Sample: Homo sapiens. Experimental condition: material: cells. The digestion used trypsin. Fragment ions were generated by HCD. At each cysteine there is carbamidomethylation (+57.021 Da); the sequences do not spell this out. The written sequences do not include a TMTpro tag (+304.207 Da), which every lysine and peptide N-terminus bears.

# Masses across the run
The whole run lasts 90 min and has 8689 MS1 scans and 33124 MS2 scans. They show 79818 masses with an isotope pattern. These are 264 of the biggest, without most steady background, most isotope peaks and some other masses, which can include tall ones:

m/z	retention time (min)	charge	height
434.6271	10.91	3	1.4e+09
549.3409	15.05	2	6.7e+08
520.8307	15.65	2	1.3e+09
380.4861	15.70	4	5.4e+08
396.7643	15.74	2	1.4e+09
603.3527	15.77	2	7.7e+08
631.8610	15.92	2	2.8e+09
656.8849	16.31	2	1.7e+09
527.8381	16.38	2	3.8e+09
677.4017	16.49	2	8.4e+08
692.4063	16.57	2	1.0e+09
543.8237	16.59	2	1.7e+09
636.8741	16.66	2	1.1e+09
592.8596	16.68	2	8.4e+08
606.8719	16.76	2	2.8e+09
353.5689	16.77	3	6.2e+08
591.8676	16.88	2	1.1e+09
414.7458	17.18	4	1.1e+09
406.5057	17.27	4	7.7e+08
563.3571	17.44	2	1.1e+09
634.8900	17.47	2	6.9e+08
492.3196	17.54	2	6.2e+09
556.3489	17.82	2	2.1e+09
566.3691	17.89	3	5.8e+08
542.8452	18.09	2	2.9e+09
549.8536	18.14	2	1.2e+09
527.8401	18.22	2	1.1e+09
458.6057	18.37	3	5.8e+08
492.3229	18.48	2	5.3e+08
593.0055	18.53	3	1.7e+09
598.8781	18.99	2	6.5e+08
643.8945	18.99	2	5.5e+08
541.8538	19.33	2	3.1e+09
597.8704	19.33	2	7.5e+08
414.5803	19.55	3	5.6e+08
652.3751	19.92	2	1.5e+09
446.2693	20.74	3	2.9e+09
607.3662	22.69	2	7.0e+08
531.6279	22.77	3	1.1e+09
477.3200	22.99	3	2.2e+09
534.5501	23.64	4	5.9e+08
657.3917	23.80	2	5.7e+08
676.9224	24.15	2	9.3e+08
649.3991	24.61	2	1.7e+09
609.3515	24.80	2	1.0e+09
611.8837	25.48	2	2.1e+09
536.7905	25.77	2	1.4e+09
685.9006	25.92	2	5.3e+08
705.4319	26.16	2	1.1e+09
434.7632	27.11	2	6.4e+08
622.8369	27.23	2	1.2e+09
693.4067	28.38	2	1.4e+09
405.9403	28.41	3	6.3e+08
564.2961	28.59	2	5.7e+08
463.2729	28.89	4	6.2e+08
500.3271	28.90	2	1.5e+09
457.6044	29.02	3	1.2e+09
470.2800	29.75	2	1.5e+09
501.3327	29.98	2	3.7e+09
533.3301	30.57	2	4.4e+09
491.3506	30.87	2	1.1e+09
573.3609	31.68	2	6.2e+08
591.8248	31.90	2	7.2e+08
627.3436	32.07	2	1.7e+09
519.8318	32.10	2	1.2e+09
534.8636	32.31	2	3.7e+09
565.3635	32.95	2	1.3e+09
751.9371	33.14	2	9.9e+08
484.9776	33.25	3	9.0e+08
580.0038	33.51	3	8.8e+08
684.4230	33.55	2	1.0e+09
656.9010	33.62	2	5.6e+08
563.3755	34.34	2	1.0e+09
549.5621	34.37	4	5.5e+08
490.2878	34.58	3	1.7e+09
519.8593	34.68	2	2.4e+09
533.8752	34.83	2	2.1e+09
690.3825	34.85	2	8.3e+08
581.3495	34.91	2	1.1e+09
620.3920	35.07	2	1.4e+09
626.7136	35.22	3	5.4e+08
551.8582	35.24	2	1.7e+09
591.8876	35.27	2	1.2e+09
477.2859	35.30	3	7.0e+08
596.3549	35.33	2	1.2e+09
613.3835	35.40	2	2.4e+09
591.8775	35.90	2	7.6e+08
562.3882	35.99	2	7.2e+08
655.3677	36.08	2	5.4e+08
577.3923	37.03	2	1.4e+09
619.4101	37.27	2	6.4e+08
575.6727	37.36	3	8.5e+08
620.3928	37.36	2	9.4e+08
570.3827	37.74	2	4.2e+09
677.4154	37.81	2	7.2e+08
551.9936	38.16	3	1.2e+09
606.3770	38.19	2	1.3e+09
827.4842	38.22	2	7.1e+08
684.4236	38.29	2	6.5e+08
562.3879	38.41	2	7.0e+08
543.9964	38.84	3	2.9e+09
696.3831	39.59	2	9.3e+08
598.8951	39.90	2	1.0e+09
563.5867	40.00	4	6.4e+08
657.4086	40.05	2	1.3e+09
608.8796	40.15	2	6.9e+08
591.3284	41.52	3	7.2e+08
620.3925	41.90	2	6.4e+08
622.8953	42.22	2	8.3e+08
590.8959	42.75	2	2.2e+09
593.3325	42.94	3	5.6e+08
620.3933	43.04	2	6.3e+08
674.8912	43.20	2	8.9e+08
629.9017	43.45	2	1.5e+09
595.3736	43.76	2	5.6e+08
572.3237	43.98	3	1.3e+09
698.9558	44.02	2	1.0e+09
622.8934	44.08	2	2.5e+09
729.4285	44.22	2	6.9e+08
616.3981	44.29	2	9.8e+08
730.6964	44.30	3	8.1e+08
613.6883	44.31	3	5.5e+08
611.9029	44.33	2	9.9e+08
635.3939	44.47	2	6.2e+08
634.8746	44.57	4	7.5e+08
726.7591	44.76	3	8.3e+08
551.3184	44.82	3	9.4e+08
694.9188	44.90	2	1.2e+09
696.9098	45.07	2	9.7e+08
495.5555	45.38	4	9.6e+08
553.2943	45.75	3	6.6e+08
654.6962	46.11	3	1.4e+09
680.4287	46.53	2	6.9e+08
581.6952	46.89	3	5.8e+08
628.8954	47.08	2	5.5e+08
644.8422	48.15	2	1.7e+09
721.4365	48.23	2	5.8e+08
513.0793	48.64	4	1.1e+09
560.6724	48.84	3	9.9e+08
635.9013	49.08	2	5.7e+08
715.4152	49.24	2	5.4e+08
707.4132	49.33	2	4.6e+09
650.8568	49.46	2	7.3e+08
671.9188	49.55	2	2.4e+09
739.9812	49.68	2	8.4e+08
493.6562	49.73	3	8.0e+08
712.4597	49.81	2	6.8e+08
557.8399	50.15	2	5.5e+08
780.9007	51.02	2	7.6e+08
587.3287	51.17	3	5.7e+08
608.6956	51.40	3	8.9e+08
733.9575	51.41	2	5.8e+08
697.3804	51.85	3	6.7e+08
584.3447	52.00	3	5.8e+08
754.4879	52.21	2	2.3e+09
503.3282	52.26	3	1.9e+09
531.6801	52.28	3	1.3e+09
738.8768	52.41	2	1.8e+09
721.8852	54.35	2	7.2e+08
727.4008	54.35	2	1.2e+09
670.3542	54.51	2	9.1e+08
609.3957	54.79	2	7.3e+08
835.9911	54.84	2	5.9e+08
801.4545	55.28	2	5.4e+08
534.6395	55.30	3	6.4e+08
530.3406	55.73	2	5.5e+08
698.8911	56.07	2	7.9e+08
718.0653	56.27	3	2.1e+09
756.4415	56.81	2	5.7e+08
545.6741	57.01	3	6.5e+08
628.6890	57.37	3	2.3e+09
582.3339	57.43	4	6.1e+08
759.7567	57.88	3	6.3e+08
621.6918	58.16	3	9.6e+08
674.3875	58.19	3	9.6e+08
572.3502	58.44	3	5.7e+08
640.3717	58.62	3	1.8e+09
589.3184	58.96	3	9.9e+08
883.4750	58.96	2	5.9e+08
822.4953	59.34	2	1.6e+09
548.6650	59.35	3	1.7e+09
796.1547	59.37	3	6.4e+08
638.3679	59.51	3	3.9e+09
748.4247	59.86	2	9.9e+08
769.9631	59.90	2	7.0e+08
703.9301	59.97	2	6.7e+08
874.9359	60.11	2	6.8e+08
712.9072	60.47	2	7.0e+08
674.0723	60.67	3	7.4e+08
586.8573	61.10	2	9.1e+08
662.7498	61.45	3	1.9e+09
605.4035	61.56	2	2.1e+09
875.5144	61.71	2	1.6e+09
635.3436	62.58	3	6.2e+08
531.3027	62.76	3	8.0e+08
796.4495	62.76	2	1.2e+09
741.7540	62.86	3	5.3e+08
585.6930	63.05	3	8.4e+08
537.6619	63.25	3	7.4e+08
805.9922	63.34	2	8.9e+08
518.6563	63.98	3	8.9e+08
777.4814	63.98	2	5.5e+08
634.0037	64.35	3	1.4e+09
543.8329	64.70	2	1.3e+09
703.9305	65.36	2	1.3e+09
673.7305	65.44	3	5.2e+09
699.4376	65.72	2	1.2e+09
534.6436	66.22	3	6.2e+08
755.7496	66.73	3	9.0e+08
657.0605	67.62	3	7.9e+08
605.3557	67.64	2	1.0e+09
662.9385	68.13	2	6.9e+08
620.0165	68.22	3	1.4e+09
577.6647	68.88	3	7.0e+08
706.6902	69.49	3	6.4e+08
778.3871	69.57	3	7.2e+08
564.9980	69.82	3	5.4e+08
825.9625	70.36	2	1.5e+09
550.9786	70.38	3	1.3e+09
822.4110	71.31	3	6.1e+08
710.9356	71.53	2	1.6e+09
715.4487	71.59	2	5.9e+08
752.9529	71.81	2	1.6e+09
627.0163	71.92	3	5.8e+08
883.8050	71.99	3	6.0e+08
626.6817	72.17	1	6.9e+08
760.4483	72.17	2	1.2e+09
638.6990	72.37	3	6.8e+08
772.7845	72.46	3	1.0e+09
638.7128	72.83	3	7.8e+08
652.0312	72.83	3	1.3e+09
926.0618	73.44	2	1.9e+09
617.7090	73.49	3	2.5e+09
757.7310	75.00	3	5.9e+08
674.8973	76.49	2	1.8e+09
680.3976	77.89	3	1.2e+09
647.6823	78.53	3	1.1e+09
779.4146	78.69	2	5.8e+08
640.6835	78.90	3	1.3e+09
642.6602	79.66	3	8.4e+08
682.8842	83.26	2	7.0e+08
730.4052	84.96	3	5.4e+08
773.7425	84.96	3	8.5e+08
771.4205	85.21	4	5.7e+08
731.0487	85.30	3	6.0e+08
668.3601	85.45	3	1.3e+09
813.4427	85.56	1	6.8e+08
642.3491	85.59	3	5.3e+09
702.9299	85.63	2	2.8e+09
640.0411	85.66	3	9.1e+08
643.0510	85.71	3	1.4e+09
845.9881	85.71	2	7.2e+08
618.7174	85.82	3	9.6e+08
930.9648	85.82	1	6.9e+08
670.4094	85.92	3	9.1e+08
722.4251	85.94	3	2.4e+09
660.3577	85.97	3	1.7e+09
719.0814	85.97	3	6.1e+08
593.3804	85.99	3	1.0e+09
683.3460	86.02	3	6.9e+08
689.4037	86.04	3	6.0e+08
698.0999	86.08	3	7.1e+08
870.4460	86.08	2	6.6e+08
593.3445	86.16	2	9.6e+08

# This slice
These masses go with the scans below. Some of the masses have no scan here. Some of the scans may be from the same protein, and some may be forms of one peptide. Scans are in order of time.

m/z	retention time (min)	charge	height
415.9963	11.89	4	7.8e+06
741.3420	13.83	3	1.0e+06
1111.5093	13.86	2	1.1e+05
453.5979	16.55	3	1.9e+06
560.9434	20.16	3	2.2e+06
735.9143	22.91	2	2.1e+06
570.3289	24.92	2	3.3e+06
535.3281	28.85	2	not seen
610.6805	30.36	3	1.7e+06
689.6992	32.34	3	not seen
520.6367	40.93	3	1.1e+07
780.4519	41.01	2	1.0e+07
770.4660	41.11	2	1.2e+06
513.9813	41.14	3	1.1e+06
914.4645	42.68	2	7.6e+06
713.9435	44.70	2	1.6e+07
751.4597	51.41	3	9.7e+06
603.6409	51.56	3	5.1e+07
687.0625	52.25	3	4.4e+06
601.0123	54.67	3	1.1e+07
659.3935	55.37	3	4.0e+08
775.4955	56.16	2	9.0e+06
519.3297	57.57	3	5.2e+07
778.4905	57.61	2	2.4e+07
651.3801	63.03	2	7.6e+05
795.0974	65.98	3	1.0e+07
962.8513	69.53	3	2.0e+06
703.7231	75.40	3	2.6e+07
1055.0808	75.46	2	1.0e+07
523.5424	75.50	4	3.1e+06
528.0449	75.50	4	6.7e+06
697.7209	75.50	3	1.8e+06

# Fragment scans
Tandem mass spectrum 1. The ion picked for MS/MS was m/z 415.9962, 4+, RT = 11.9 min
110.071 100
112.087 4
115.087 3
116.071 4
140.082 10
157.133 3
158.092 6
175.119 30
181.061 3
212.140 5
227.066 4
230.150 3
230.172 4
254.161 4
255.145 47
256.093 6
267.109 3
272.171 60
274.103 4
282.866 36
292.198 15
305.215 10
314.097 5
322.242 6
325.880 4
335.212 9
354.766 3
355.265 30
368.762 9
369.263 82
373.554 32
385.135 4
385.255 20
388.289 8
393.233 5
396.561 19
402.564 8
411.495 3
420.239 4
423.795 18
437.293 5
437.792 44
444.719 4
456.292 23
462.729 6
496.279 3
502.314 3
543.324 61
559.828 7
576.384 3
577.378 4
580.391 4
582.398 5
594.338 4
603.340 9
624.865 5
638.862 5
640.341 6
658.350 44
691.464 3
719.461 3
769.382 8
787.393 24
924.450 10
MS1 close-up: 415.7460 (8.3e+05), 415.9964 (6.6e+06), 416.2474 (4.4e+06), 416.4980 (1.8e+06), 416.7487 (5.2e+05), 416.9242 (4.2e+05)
Best match: KHEDSAIPR (confidence 99%)
Fragment annotation:
110.071 → imm. H
369.263 → b1++
543.324 → y5
272.171 → y2
255.145 → y2-NH3
437.792 → b2++
658.350 → y6
373.554 → b4+++
175.119 → y1
787.393 → y7
456.292 → y4
385.255 → y3
292.198 → b2+++
924.450 → y8
305.215 → whole tag
335.212 → b3+++
603.340 → b5++
769.382 → y7-H2O
402.564 → b5+++
559.828 → b4++
256.093 → internal-DSA-H2O
462.729 → y8++
158.092 → y1-NH3
640.341 → y6-H2O
638.862 → b6++
594.338 → b5-H2O++
112.087 → imm. R-NH3
254.161 → y2-H2O
274.103 → internal-DSA
502.314 → b3++
411.495 → parent-H2O++++
267.109 → internal-HE

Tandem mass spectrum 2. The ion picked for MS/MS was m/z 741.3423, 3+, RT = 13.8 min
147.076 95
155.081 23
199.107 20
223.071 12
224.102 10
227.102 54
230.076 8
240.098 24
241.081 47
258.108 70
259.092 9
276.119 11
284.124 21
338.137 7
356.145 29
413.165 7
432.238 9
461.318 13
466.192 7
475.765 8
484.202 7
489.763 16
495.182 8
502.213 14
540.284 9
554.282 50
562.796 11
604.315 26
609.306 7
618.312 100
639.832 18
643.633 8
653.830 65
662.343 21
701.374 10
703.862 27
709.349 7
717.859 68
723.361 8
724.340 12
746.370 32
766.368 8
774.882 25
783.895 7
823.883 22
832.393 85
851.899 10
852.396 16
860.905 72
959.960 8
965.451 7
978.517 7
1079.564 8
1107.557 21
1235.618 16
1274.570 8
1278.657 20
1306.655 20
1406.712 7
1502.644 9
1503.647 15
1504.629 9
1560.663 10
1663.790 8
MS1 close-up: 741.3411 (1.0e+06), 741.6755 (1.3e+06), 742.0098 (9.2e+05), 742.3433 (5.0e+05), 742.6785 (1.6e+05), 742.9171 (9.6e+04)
Best match: RPCPYEQAQGGDGPEEQ (confidence 99%)
Fragment annotation:
618.312 → b7++
147.076 → y1
832.393 → b12++
860.905 → b13++
258.108 → y2-H2O
717.859 → b9++
653.830 → b8++
227.102 → internal-PE
554.282 → b6++
746.370 → b10++
356.145 → internal-PEE
774.882 → b11++
155.081 → internal-GP
823.883 → b12-NH3++
1107.557 → b6
284.124 → internal-GPE
1306.655 → b8
199.107 → internal-PE-CO
1278.657 → a8
489.763 → b5++
852.396 → b13-NH3++
1235.618 → b7
502.213 → y4
461.318 → b1
276.119 → y2
851.899 → b13-H2O++
701.374 → b3-NH3
1504.629 → y14
259.092 → y2-NH3
230.076 → internal-GGD
1663.790 → b12
1079.564 → a6
766.368 → b11-NH3++
413.165 → internal-GPEE
978.517 → b5
609.306 → b7-H2O++
338.137 → internal-PEE-H2O
709.349 → b9-NH3++
484.202 → y4-H2O

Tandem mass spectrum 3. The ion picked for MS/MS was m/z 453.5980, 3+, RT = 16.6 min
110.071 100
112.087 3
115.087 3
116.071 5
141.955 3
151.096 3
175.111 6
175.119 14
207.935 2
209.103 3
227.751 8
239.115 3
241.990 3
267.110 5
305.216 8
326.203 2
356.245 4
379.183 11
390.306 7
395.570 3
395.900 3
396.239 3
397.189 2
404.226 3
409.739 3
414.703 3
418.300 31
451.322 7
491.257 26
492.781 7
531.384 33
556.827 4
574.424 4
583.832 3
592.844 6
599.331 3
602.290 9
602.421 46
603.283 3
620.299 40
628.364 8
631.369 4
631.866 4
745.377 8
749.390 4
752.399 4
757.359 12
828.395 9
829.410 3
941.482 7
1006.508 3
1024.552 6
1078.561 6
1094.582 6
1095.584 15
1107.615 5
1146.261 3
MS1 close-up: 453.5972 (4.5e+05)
Best match: LLAHESTQR (confidence 99%)
Fragment annotation:
110.071 → imm. H
602.421 → b3
620.299 → y5
531.384 → b2
418.300 → b1
491.257 → y4
175.119 → y1
757.359 → y6
379.183 → y6++
602.290 → y5-H2O
828.395 → y7
305.216 → whole tag
390.306 → a1
941.482 → y8
267.110 → internal-HE
574.424 → a3
239.115 → internal-HE-CO
404.226 → y3
112.087 → imm. R-NH3
209.103 → internal-AH
414.703 → y7++
583.832 → b8-H2O++

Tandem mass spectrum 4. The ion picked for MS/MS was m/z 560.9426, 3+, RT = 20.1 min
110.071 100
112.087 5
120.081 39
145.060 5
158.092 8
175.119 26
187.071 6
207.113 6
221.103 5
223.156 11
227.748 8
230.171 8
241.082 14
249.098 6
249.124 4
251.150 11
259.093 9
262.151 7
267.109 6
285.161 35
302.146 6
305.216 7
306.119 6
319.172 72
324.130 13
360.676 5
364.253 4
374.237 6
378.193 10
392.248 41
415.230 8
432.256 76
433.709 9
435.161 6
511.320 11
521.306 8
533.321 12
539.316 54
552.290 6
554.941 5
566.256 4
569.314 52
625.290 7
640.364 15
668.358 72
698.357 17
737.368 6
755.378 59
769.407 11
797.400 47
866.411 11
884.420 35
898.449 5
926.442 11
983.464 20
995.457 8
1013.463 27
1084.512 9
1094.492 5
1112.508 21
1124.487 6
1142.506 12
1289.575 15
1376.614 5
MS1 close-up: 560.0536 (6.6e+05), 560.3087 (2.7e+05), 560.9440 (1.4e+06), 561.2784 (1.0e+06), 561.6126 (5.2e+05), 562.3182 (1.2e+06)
Best match: SFEEEGEHLGSR (confidence 99%)
Fragment annotation:
110.071 → imm. H
432.256 → y4
668.358 → b3
319.172 → y3
755.378 → y7
539.316 → b2
569.314 → y5
797.400 → b4
392.248 → b1
120.081 → imm. F
884.420 → y8
285.161 → y5++
1013.463 → y9
175.119 → y1
1112.508 → b7
983.464 → b6
698.357 → y6
640.364 → a3
1289.575 → y11
241.082 → internal-EE-H2O
324.130 → internal-GEH
1142.506 → y10
251.150 → internal-HL
511.320 → a2
866.411 → y8-H2O
223.156 → internal-HL-CO
769.407 → a4
926.442 → b5
378.193 → y7++
1084.512 → a7
259.093 → internal-EE
433.709 → y8-H2O++
521.306 → b2-H2O
995.457 → y9-H2O
158.092 → y1-NH3
415.230 → y4-NH3
625.290 → b8++
305.216 → whole tag
262.151 → y2
302.146 → y3-NH3
737.368 → y7-H2O
187.071 → internal-EG
267.109 → internal-EH
1124.487 → y10-H2O
249.098 → internal-EH-H2O
552.290 → y5-NH3
306.119 → internal-GEH-H2O
145.060 → internal-GS
1094.492 → b7-H2O
898.449 → a5
112.087 → imm. R-NH3
554.941 → parent-H2O+++
364.253 → a1

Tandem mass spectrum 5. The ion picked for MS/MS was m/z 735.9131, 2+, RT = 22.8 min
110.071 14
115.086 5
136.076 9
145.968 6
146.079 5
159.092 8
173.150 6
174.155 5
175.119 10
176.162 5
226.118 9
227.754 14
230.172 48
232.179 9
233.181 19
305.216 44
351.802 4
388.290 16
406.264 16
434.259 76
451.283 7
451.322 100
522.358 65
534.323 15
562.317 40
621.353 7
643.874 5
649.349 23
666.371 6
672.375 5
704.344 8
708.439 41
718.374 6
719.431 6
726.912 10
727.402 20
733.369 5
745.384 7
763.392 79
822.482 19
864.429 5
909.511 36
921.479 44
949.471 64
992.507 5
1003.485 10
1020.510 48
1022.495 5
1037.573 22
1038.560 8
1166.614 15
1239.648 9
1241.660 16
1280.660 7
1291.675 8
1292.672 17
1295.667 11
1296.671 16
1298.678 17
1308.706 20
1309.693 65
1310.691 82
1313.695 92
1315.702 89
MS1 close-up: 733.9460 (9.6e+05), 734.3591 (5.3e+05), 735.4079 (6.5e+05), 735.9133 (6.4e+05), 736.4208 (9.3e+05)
Best match: EQSNWAK (confidence 99%)
Fragment annotation:
451.322 → y1
763.392 → b4
434.259 → b1
522.358 → y2
949.471 → b5
1020.510 → b6
921.479 → a5
305.216 → whole tag
708.439 → y3
562.317 → b2
909.511 → y5
649.349 → b3
1037.573 → y6
727.402 → parent-NH3++
822.482 → y4
406.264 → a1
534.323 → a2
726.912 → parent-H2O++
1003.485 → b6-NH3
159.092 → imm. W
621.353 → a3
745.384 → b4-H2O

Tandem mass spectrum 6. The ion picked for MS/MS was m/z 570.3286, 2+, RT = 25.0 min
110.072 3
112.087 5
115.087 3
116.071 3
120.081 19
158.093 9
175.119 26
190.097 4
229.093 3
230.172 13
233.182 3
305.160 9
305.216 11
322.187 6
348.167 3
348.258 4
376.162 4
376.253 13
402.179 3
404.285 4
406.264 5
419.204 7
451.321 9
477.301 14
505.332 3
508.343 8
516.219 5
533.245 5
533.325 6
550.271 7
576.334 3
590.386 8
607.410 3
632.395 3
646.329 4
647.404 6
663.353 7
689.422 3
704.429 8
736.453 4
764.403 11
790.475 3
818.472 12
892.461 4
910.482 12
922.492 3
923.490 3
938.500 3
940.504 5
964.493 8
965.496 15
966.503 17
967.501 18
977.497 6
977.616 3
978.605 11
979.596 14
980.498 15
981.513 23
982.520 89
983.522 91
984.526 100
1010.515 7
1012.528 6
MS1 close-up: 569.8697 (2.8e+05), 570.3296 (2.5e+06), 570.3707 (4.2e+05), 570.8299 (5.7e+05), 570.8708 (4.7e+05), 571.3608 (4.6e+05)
Best match: ATLGGNFR (confidence 99%)
Fragment annotation:
175.119 → y1
120.081 → imm. F
477.301 → b2
376.253 → b1
818.472 → b6
764.403 → y7
305.216 → whole tag
158.093 → y1-NH3
305.160 → y2-NH3
704.429 → b5
590.386 → b3
663.353 → y6
419.204 → y3-NH3
550.271 → y5
647.404 → b4
322.187 → y2
112.087 → imm. R-NH3
533.245 → y5-NH3
376.162 → internal-GGNF
646.329 → y6-NH3
348.258 → a1
229.093 → internal-GGN
790.475 → a6

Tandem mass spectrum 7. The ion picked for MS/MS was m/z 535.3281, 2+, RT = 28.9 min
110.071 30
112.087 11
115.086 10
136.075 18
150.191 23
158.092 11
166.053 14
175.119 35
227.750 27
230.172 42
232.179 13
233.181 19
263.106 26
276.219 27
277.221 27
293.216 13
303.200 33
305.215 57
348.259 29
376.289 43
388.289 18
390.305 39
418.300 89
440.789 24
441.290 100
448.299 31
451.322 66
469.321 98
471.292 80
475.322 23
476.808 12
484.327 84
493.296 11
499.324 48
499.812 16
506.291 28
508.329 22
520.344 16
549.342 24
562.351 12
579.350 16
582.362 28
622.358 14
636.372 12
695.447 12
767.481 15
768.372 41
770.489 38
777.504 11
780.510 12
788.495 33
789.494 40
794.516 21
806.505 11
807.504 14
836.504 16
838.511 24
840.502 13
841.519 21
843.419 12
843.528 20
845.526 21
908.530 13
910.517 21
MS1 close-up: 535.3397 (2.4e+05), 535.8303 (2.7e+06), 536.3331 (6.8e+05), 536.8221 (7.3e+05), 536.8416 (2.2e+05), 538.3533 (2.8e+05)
Best match: unassigned

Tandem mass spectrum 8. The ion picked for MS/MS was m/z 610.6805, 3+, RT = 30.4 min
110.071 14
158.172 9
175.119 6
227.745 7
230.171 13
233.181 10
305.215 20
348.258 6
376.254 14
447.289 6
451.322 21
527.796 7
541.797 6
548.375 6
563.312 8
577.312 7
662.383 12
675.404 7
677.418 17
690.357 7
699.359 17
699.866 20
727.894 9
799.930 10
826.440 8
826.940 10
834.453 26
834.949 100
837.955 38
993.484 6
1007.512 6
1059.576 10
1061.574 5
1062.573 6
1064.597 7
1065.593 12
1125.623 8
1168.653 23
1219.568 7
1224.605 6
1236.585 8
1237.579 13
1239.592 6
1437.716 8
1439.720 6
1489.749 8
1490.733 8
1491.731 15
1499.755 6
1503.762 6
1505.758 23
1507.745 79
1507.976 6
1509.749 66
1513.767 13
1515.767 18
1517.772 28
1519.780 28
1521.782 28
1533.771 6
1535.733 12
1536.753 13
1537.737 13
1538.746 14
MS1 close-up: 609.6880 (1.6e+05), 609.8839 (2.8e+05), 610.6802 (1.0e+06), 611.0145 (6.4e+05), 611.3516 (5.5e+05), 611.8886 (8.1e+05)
Best match: unidentified

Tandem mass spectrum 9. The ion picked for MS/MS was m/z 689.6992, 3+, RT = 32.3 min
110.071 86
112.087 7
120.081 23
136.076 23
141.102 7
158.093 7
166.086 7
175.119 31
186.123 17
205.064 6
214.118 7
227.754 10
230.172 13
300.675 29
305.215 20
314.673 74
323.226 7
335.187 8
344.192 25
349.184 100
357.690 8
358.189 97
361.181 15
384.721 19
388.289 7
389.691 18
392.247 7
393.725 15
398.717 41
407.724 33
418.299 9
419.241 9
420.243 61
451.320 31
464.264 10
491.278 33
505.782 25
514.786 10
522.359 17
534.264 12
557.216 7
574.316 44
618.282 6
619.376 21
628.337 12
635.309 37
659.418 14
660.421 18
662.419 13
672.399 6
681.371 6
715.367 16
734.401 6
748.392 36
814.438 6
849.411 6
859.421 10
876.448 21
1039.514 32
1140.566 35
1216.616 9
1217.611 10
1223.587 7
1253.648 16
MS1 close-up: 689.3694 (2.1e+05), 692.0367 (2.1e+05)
Best match: DAHSVITYQITSGNTR (confidence 99%)
Fragment annotation:
349.184 → b4-H2O++
358.189 → b4++
110.071 → imm. H
314.673 → b3++
420.243 → b1
398.717 → b5-H2O++
635.309 → y6
748.392 → y7
1140.566 → y10
407.724 → b5++
491.278 → b2
1039.514 → y9
175.119 → y1
505.782 → b7-H2O++
136.076 → imm. Y
876.448 → y8
305.215 → whole tag
715.367 → b4
1253.648 → y11
534.264 → y5
628.337 → b3
464.264 → b6++
859.421 → y8-NH3
514.786 → b7++
392.247 → a1
158.093 → y1-NH3
112.087 → imm. R-NH3
814.438 → b5
618.282 → y6-NH3

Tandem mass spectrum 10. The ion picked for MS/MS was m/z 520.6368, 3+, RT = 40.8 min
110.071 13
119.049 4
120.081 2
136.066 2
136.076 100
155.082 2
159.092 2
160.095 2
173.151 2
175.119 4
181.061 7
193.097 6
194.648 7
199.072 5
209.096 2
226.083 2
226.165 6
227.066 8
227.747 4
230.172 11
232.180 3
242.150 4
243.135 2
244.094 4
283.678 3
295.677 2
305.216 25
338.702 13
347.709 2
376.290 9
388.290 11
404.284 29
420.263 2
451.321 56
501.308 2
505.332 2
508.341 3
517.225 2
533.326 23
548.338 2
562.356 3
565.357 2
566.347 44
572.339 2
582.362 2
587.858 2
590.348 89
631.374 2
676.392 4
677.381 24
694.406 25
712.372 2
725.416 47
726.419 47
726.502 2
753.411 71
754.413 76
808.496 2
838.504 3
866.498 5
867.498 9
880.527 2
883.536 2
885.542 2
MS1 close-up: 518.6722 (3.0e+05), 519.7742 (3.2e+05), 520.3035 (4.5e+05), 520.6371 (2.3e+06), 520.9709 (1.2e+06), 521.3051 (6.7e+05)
Best match: VEGYIQDK (confidence 99%)
Fragment annotation:
136.076 → imm. Y
590.348 → b3
753.411 → b4
451.321 → y1
725.416 → a4
566.347 → y2
404.284 → b1
694.406 → y3
305.216 → whole tag
677.381 → y3-NH3
533.326 → b2
338.702 → y3-H2O++
376.290 → a1
226.165 → y1++
866.498 → b5
244.094 → internal-QD
242.150 → internal-IQ
676.392 → y3-H2O
283.678 → y2++
838.504 → a5
562.356 → a3
548.338 → y2-H2O
505.332 → a2
347.709 → y3++
572.339 → b3-H2O

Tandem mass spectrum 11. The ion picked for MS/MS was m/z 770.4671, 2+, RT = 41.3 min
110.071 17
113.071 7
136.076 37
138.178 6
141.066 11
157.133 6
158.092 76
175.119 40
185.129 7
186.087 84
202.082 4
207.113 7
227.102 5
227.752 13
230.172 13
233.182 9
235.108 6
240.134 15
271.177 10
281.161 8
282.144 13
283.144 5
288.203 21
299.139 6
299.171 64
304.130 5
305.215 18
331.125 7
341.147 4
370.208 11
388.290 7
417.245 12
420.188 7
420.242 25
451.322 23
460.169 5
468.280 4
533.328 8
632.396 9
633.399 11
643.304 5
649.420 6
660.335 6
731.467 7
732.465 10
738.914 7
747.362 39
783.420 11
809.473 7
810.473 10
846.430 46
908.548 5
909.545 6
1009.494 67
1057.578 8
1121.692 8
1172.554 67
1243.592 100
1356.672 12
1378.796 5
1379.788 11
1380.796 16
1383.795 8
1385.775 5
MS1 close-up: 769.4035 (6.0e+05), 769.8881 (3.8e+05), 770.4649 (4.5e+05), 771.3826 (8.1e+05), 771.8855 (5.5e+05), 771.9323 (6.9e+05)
Best match: DLVVGTEAK (confidence 90%)
Fragment annotation:
420.242 → b1
451.322 → y1
305.215 → whole tag
633.399 → y3-H2O
632.396 → b3
533.328 → b2
809.473 → y5
731.467 → b4
908.548 → y6

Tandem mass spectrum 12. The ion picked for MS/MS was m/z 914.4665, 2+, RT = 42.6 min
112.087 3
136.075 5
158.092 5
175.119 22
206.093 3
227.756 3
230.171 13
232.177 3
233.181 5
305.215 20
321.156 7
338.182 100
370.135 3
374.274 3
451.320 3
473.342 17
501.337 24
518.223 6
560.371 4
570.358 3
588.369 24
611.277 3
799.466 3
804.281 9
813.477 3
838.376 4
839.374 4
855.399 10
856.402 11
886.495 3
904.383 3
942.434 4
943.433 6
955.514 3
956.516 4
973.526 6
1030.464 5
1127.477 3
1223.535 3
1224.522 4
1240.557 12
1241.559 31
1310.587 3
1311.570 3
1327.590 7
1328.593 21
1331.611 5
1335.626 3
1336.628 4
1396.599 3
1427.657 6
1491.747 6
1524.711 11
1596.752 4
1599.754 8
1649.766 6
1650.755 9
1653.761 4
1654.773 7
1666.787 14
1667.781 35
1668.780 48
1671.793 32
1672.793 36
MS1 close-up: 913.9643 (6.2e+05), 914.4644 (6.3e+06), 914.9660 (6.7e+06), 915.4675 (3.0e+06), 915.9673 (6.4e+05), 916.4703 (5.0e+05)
Best match: PVSPNSSPFGTDYR (confidence 99%)
Fragment annotation:
338.182 → y2
501.337 → b2
588.369 → b3
175.119 → y1
305.215 → whole tag
473.342 → a2
1240.557 → y11
855.399 → y7
1327.590 → y12
321.156 → y2-NH3
973.526 → b7
518.223 → internal-PFGTD
136.075 → imm. Y
158.092 → y1-NH3
839.374 → y7-NH3 isotope
560.371 → a3
838.376 → y7-NH3
942.434 → y8
570.358 → b3-H2O
799.466 → b5
886.495 → b6
955.514 → b7-H2O
611.277 → y5
112.087 → imm. R-NH3
1223.535 → y11-NH3
374.274 → a1

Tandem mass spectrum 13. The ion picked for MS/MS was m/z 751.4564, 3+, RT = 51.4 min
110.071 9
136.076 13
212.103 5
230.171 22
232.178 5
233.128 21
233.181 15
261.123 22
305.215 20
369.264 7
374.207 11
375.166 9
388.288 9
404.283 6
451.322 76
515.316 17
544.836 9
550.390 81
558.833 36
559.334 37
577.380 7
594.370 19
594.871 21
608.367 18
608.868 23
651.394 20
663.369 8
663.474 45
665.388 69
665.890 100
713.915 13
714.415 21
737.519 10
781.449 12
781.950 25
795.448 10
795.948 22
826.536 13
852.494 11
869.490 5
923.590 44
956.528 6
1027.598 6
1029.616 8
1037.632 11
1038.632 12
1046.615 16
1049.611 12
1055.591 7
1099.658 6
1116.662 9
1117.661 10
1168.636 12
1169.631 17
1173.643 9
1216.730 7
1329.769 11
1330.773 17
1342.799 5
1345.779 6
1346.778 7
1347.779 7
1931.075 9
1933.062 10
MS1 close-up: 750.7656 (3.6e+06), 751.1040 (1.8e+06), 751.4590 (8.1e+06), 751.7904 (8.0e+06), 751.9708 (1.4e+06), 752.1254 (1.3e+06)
Best match: KYESVNPYIVK (confidence 99%)
Fragment annotation:
665.890 → b6++ isotope
550.390 → y2
451.322 → y1
665.388 → b6++
663.474 → y3
923.590 → y5
559.334 → b4++ isotope
558.833 → b4++
608.868 → b5++ isotope
261.123 → internal-PY
714.415 → b7++ isotope
233.128 → internal-PY-CO
305.215 → whole tag
608.367 → b5++
515.316 → b3++
1330.773 → b6 isotope
713.915 → b7++
826.536 → y4
136.076 → imm. Y
1038.632 → y6 isotope
374.207 → internal-PYI
1329.769 → b6
1037.632 → y6
737.519 → b1
1117.661 → b4 isotope
795.448 → b8++
1116.662 → b4
375.166 → internal-NPY
369.264 → b1++
212.103 → internal-NP

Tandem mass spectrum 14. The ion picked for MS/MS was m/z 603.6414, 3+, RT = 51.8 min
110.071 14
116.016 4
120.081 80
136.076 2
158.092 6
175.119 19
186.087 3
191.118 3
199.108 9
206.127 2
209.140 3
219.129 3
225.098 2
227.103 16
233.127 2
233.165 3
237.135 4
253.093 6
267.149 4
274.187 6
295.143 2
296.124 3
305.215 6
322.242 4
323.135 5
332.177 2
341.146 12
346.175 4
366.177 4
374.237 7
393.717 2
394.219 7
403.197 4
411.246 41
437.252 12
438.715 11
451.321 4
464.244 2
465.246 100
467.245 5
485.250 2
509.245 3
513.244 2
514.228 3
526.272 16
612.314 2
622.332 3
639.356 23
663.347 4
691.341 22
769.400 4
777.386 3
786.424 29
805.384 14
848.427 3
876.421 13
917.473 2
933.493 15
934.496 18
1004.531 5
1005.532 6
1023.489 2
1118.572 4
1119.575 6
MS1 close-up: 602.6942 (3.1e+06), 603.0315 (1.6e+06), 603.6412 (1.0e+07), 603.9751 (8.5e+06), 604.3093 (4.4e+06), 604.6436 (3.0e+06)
Best match: CPENAFFLDHVR (confidence 99%)
Fragment annotation:
465.246 → b1
120.081 → imm. F
411.246 → y3
786.424 → y6
639.356 → y5
691.341 → b3
175.119 → y1
227.103 → internal-PE
526.272 → y4
933.493 → y7
110.071 → imm. H
805.384 → b4
876.421 → b5
341.146 → internal-PEN
437.252 → a1
199.108 → internal-PE-CO
394.219 → y3-NH3
305.215 → whole tag
274.187 → y2
158.092 → y1-NH3
253.093 → internal-DH
323.135 → internal-PEN-H2O
1004.531 → y8
267.149 → internal-FF-CO
769.400 → y6-NH3
663.347 → a3
366.177 → internal-LDH
1118.572 → y9
237.135 → internal-HV
509.245 → y4-NH3
848.427 → a5
186.087 → internal-NA
622.332 → y5-NH3
209.140 → internal-HV-CO
777.386 → a4
1023.489 → b6
295.143 → internal-FF
393.717 → y6++
225.098 → internal-DH-CO
206.127 → y3++
513.244 → internal-FLDH

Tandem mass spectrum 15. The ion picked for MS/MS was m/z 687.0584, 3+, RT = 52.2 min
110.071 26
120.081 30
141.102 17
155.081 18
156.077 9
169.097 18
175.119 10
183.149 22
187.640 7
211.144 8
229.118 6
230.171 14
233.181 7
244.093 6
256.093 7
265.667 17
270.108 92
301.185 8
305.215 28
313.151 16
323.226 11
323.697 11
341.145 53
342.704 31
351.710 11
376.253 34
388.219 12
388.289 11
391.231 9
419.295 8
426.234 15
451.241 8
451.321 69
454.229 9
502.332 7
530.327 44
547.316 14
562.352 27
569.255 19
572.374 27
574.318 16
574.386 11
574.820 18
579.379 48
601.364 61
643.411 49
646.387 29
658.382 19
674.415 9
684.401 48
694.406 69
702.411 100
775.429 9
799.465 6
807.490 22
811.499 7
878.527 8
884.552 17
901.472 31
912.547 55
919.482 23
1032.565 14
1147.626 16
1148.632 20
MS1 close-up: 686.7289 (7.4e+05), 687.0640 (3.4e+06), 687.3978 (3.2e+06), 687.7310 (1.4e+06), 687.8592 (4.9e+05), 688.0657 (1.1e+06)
Best match: PQATPLPGDALDQK (confidence 99%)
Fragment annotation:
702.411 → b4
270.108 → internal-PGD
451.321 → y1
694.406 → y3
601.364 → b3
912.547 → b6
341.145 → internal-PGDA
579.379 → y2
684.401 → b4-H2O
530.327 → b2
305.215 → whole tag
562.352 → y2-NH3
183.149 → internal-PL-CO
807.490 → y4
1148.632 → y8 isotope
569.255 → internal-PGDALD
155.081 → internal-PG
574.820 → y8++ isotope
884.552 → a6
574.318 → y8++
1147.626 → y8
1032.565 → y7-H2O
454.229 → internal-PGDAL
674.415 → a4
211.144 → internal-PL
878.527 → y5
502.332 → a2
229.118 → internal-LD
799.465 → b5
244.093 → internal-DQ

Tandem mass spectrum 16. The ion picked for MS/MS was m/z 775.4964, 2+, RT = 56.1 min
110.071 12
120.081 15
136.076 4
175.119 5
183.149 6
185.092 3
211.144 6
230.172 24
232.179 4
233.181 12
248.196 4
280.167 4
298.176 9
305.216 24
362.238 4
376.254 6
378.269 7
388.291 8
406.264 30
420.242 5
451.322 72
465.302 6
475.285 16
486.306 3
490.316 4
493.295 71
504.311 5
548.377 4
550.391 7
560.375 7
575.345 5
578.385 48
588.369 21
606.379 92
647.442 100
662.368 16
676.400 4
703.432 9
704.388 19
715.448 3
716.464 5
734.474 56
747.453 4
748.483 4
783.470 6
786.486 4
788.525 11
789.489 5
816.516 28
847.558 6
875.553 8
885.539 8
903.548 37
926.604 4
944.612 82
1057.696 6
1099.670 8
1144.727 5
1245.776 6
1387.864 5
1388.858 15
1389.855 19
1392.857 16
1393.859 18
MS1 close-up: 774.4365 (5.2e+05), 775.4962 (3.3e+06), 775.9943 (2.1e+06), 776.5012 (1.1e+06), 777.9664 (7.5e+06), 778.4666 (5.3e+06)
Best match: TSLPLSPVK (confidence 99%)
Fragment annotation:
647.442 → y3
606.379 → b3
944.612 → y6
451.322 → y1
493.295 → b2
734.474 → y4
578.385 → a3
903.548 → b6
406.264 → b1
816.516 → b5
305.216 → whole tag
588.369 → b3-H2O
475.285 → b2-H2O
788.525 → a5
298.176 → internal-SLP
703.432 → b4
875.553 → a6
885.539 → b6-H2O
1099.670 → b8
378.269 → a1
550.391 → y2
847.558 → y5
183.149 → internal-LP-CO
211.144 → internal-LP
1057.696 → y7
465.302 → a2
1144.727 → y8
716.464 → y4-H2O
926.604 → y6-H2O
280.167 → internal-SLP-H2O
185.092 → internal-SP

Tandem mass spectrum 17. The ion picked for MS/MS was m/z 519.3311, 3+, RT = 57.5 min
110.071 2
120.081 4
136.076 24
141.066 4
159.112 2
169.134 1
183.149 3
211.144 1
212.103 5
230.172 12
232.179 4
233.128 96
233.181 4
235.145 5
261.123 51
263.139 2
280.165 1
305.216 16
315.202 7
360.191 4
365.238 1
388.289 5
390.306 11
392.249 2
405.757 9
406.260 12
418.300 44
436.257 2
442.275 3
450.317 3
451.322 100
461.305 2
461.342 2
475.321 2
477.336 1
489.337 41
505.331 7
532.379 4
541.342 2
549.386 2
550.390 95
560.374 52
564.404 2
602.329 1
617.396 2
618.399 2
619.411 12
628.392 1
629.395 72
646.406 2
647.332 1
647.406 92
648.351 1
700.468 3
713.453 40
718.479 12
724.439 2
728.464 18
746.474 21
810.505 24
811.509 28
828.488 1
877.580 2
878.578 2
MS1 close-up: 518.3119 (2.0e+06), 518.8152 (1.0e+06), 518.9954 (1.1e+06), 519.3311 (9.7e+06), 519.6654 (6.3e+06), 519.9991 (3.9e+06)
Best match: LAASVPYVK (confidence 99%)
Fragment annotation:
451.322 → y1
233.128 → internal-PY-CO
550.390 → y2
647.406 → b4
629.395 → b4-H2O
560.374 → b3
261.123 → internal-PY
418.300 → b1
489.337 → b2
713.453 → y3
136.076 → imm. Y
810.505 → y4
746.474 → b5
728.464 → b5-H2O
305.216 → whole tag
718.479 → a5
619.411 → a4
390.306 → a1
405.757 → y4++
235.145 → internal-YV-CO
532.379 → a3
360.191 → internal-VPY
461.342 → a2
263.139 → internal-YV

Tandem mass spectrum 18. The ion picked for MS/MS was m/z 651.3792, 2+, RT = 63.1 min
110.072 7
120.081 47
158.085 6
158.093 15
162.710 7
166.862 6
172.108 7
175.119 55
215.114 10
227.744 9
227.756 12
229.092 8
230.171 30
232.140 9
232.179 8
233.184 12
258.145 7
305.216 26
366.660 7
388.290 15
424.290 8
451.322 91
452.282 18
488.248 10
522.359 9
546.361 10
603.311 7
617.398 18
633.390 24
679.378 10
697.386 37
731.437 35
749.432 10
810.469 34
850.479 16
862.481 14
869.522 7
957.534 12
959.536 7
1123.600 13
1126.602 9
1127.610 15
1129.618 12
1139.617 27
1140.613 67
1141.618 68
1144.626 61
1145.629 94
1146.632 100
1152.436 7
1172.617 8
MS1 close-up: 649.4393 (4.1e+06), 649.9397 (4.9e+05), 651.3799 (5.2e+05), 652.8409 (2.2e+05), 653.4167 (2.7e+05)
Best match: FTGSIFIGR (confidence 99%)
Fragment annotation:
175.119 → y1
120.081 → imm. F
697.386 → b4
810.469 → b5
305.216 → whole tag
452.282 → b1
850.479 → y8
158.093 → y1-NH3
957.534 → b6
749.432 → y7
215.114 → y2-NH3
679.378 → b4-H2O
232.140 → y2
424.290 → a1
258.145 → internal-GSI

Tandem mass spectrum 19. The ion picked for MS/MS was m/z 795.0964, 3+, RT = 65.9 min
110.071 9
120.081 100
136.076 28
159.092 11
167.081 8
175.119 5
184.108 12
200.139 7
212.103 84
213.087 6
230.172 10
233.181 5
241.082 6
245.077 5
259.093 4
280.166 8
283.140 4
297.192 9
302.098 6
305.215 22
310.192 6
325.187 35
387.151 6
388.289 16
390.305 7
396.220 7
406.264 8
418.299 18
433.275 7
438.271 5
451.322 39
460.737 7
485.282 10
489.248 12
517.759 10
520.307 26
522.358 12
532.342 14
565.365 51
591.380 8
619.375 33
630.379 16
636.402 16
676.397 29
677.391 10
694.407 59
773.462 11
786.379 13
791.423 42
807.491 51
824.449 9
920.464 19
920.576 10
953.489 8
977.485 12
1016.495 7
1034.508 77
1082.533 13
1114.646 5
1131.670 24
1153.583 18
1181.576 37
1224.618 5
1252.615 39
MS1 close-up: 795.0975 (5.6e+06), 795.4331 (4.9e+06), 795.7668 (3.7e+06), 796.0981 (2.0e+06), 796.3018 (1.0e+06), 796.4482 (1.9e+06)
Best match: TNVGDEGGFAPNILENK (confidence 99%)
Fragment annotation:
120.081 → imm. F
212.103 → internal-PN
1034.508 → b8
694.407 → y3
807.491 → y4
565.365 → y2
791.423 → b5
1252.615 → b10
451.322 → y1
1181.576 → b9
325.187 → internal-PNI
619.375 → b3
676.397 → b4
520.307 → b2
1131.670 → y7
305.215 → whole tag
920.464 → b6
1153.583 → a9
184.108 → internal-PN-CO
977.485 → b7
920.576 → y5
406.264 → b1
591.380 → a3
1016.495 → b8-H2O
302.098 → internal-GDE
1224.618 → a10
1114.646 → y7-NH3
245.077 → internal-DE
438.271 → internal-PNIL
283.140 → internal-APN

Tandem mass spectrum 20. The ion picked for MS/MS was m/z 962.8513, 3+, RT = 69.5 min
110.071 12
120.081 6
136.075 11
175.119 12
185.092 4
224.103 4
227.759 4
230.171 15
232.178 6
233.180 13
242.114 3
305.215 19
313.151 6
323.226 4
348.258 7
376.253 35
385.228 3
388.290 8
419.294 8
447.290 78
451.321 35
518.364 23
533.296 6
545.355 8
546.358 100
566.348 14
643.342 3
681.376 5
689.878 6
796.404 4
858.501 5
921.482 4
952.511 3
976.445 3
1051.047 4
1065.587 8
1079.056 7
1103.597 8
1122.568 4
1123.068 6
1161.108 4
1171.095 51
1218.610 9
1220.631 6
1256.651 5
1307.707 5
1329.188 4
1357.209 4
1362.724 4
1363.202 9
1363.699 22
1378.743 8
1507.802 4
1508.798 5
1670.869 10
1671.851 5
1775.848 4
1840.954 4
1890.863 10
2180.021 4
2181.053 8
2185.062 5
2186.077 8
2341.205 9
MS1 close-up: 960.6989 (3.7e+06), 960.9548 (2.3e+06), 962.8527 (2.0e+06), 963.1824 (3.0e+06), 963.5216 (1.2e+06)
Best match: AAVPSGASTGIYEALELRDN[Deamidated]DK (confidence 99%)
Fragment annotation:
546.358 → b3
447.290 → b2
1171.095 → y19++
451.321 → y1
376.253 → b1
518.364 → a3
305.215 → whole tag
566.348 → y2
136.075 → imm. Y
1670.869 → y11
1218.610 → b21++
2341.205 → y19
419.294 → a2
1065.587 → y6
1103.597 → b10
1378.743 → y9
348.258 → a1
1079.056 → y17++
1220.631 → y20++
313.151 → internal-PSGA
1123.068 → y18++ isotope
533.296 → y6++
689.878 → y9++
681.376 → y3
858.501 → b7
1508.798 → b13
1307.707 → y8
796.404 → y4
1161.108 → b20++
1507.802 → y10
185.092 → internal-PS
224.103 → internal-PSG-H2O
1840.954 → y13
1122.568 → y18++
952.511 → y5
242.114 → internal-PSG

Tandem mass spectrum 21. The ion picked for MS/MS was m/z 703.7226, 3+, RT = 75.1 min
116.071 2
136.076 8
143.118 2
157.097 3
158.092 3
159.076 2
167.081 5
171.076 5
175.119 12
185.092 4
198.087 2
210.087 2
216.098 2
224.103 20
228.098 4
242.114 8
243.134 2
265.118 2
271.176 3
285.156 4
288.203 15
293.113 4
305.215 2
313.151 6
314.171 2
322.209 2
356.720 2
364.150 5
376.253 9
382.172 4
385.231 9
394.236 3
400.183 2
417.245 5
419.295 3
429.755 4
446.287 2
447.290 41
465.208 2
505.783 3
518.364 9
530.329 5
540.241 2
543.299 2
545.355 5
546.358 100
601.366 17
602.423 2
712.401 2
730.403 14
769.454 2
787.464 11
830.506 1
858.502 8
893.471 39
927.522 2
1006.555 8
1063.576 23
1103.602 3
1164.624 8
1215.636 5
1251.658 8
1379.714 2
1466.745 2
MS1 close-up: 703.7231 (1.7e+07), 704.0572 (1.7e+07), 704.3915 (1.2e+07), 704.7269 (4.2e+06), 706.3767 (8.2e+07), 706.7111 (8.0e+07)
Compared with scan 20, the neutral mass is about 777.39 Da lighter. Shared peaks include scan 20's b1, b2, b3, b7 and b10. Shifted by that mass: that scan's y5 to 175.119 (y1 here), y6 to 288.203 (y2 here), y8 to 530.329 (y4 here), y9 to 601.366 (y5 here), y10 to 730.403 (y6 here).
Best match: AAVPSGASTGIYEALELR (confidence 99%)
Fragment annotation:
546.358 → b3
447.290 → b2
893.471 → y7
1063.576 → y9
224.103 → internal-PSG-H2O
601.366 → y5
288.203 → y2
730.403 → y6
175.119 → y1
787.464 → b6
518.364 → a3
376.253 → b1
136.076 → imm. Y
1006.555 → y8
1164.624 → y10
858.502 → b7
1251.658 → y11
242.114 → internal-PSG
313.151 → internal-PSGA
167.081 → internal-PS-H2O
530.329 → y4
417.245 → y3
364.150 → internal-YEA
293.113 → internal-YE
185.092 → internal-PS
271.176 → y2-NH3
419.295 → a2
158.092 → y1-NH3
157.097 → internal-PS-CO
1103.602 → b10
769.454 → b6-H2O
1466.745 → y14
927.522 → b8-H2O
1379.714 → y13
265.118 → internal-YE-CO
159.076 → internal-AS
314.171 → internal-EAL
243.134 → internal-LE
198.087 → internal-SGA-H2O
712.401 → y6-H2O
305.215 → whole tag
400.183 → internal-PSGAS
216.098 → internal-SGA
830.506 → a7

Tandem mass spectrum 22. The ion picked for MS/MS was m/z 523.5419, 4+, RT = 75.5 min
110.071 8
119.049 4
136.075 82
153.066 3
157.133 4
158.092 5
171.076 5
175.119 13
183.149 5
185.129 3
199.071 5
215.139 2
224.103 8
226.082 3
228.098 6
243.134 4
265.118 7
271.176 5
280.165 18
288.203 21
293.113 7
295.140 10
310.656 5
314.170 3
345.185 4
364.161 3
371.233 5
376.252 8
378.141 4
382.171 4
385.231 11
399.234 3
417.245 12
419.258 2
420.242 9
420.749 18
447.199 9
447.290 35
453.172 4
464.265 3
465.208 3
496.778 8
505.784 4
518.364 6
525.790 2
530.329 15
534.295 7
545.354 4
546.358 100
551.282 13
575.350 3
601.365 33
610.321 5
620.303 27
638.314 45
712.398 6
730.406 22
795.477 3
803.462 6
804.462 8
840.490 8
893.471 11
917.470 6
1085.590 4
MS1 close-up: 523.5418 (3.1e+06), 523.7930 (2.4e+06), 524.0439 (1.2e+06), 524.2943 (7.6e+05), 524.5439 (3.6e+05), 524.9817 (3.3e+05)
Compared with scan 21, the neutral mass is about 18.01 Da lighter. The peaks in common include scan 21's b3, y1, y2, y3, y4, y5, y6 and y7. Moved by the same mass: that scan's b7 to 840.490, b10 to 1085.590.
Best match: AAVPS[Dehydrated]GASTGIYEALELR (confidence 85%)
Fragment annotation:
546.358 → b3
136.075 → imm. Y
447.290 → b2
601.365 → y5
730.406 → y6
288.203 → y2
530.329 → y4
175.119 → y1
417.245 → y3
893.471 → y7
295.140 → internal-PS[Dehydrated]GA
840.490 → b7
224.103 → internal-PS[Dehydrated]G
376.252 → b1
293.113 → internal-YE
265.118 → internal-YE-CO
518.364 → a3
712.398 → y6-H2O
271.176 → y2-NH3
158.092 → y1-NH3
382.171 → internal-PS[Dehydrated]GAS
157.133 → internal-AL-CO
1085.590 → b10
243.134 → internal-LE
314.170 → internal-EAL
399.234 → y3-H2O
185.129 → internal-AL
215.139 → internal-LE-CO

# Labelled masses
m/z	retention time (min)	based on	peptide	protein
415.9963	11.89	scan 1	KHEDSAIPR	CDC5L
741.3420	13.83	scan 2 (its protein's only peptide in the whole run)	RPCPYEQAQGGDGPEEQ	UNC93B1 (rests on one peptide)
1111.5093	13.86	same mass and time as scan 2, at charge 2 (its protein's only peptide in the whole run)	RPCPYEQAQGGDGPEEQ	UNC93B1 (rests on one peptide)
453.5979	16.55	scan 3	LLAHESTQR	CELSR2
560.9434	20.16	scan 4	SFEEEGEHLGSR	OSBPL1A
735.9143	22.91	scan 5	EQSNWAK	XRN1
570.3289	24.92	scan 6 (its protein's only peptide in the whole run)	ATLGGNFR	LRP2 (rests on one peptide)
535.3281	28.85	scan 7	unassigned	-
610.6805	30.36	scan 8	unassigned	-
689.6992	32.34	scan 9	DAHSVITYQITSGNTR	CELSR2
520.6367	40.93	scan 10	VEGYIQDK	OSBPL1A
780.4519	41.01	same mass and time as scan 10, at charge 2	VEGYIQDK	OSBPL1A
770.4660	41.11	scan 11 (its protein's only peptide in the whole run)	DLVVGTEAK	SREBF1 (rests on one peptide)
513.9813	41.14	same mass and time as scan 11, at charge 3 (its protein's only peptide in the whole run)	DLVVGTEAK	SREBF1 (rests on one peptide)
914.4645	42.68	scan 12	PVSPNSSPFGTDYR	CTTNBP2NL
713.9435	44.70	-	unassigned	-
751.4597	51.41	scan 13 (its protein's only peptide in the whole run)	KYESVNPYIVK	ARMH3 (rests on one peptide)
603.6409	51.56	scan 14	CPENAFFLDHVR	MYO1C
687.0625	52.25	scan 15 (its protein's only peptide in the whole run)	PQATPLPGDALDQK	RREB1 (rests on one peptide)
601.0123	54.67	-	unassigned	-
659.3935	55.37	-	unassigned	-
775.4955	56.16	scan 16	TSLPLSPVK	ANKLE2
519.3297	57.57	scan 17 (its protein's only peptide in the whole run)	LAASVPYVK	XPO7 (rests on one peptide)
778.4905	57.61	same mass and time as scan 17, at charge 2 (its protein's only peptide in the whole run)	LAASVPYVK	XPO7 (rests on one peptide)
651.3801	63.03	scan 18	FTGSIFIGR	XRN1
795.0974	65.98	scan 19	TNVGDEGGFAPNILENK	ENO1
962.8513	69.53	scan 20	AAVPSGASTGIYEALELRDN[Deamidated]DK	ENO1
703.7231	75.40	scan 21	AAVPSGASTGIYEALELR	ENO1 (or a close relative)
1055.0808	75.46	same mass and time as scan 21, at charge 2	AAVPSGASTGIYEALELR	ENO1 (or a close relative)
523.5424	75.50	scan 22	AAVPS[Dehydrated]GASTGIYEALELR	ENO1 (or a close relative)
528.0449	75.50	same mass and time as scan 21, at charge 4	AAVPSGASTGIYEALELR	ENO1 (or a close relative)
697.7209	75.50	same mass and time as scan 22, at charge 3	AAVPS[Dehydrated]GASTGIYEALELR	ENO1 (or a close relative)

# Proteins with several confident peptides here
- Scans 3 and 9: 2 peptides of Cadherin EGF LAG seven-pass G-type receptor 2 (CELSR2, Q9HCU4). These scans cover residues 638-653 and 2084-2092 of its 2923 residues.
- Scans 4 and 10: 2 peptides of Oxysterol-binding protein-related protein 1 (OSBPL1A, Q9BXW6). These scans cover residues 499-510 and 756-763 of its 950 residues.
- Scans 5 and 18: 2 peptides of 5'-3' exoribonuclease 1 (XRN1, Q8IZH2). These scans cover residues 766-772 and 931-939 of its 1706 residues.
- Scans 19, 20, 21 and 22: 3 peptides of Alpha-enolase (ENO1, P06733). These scans cover residues 33-54 and 205-221 of its 434 residues. 1 of the peptides could also come from a close relative.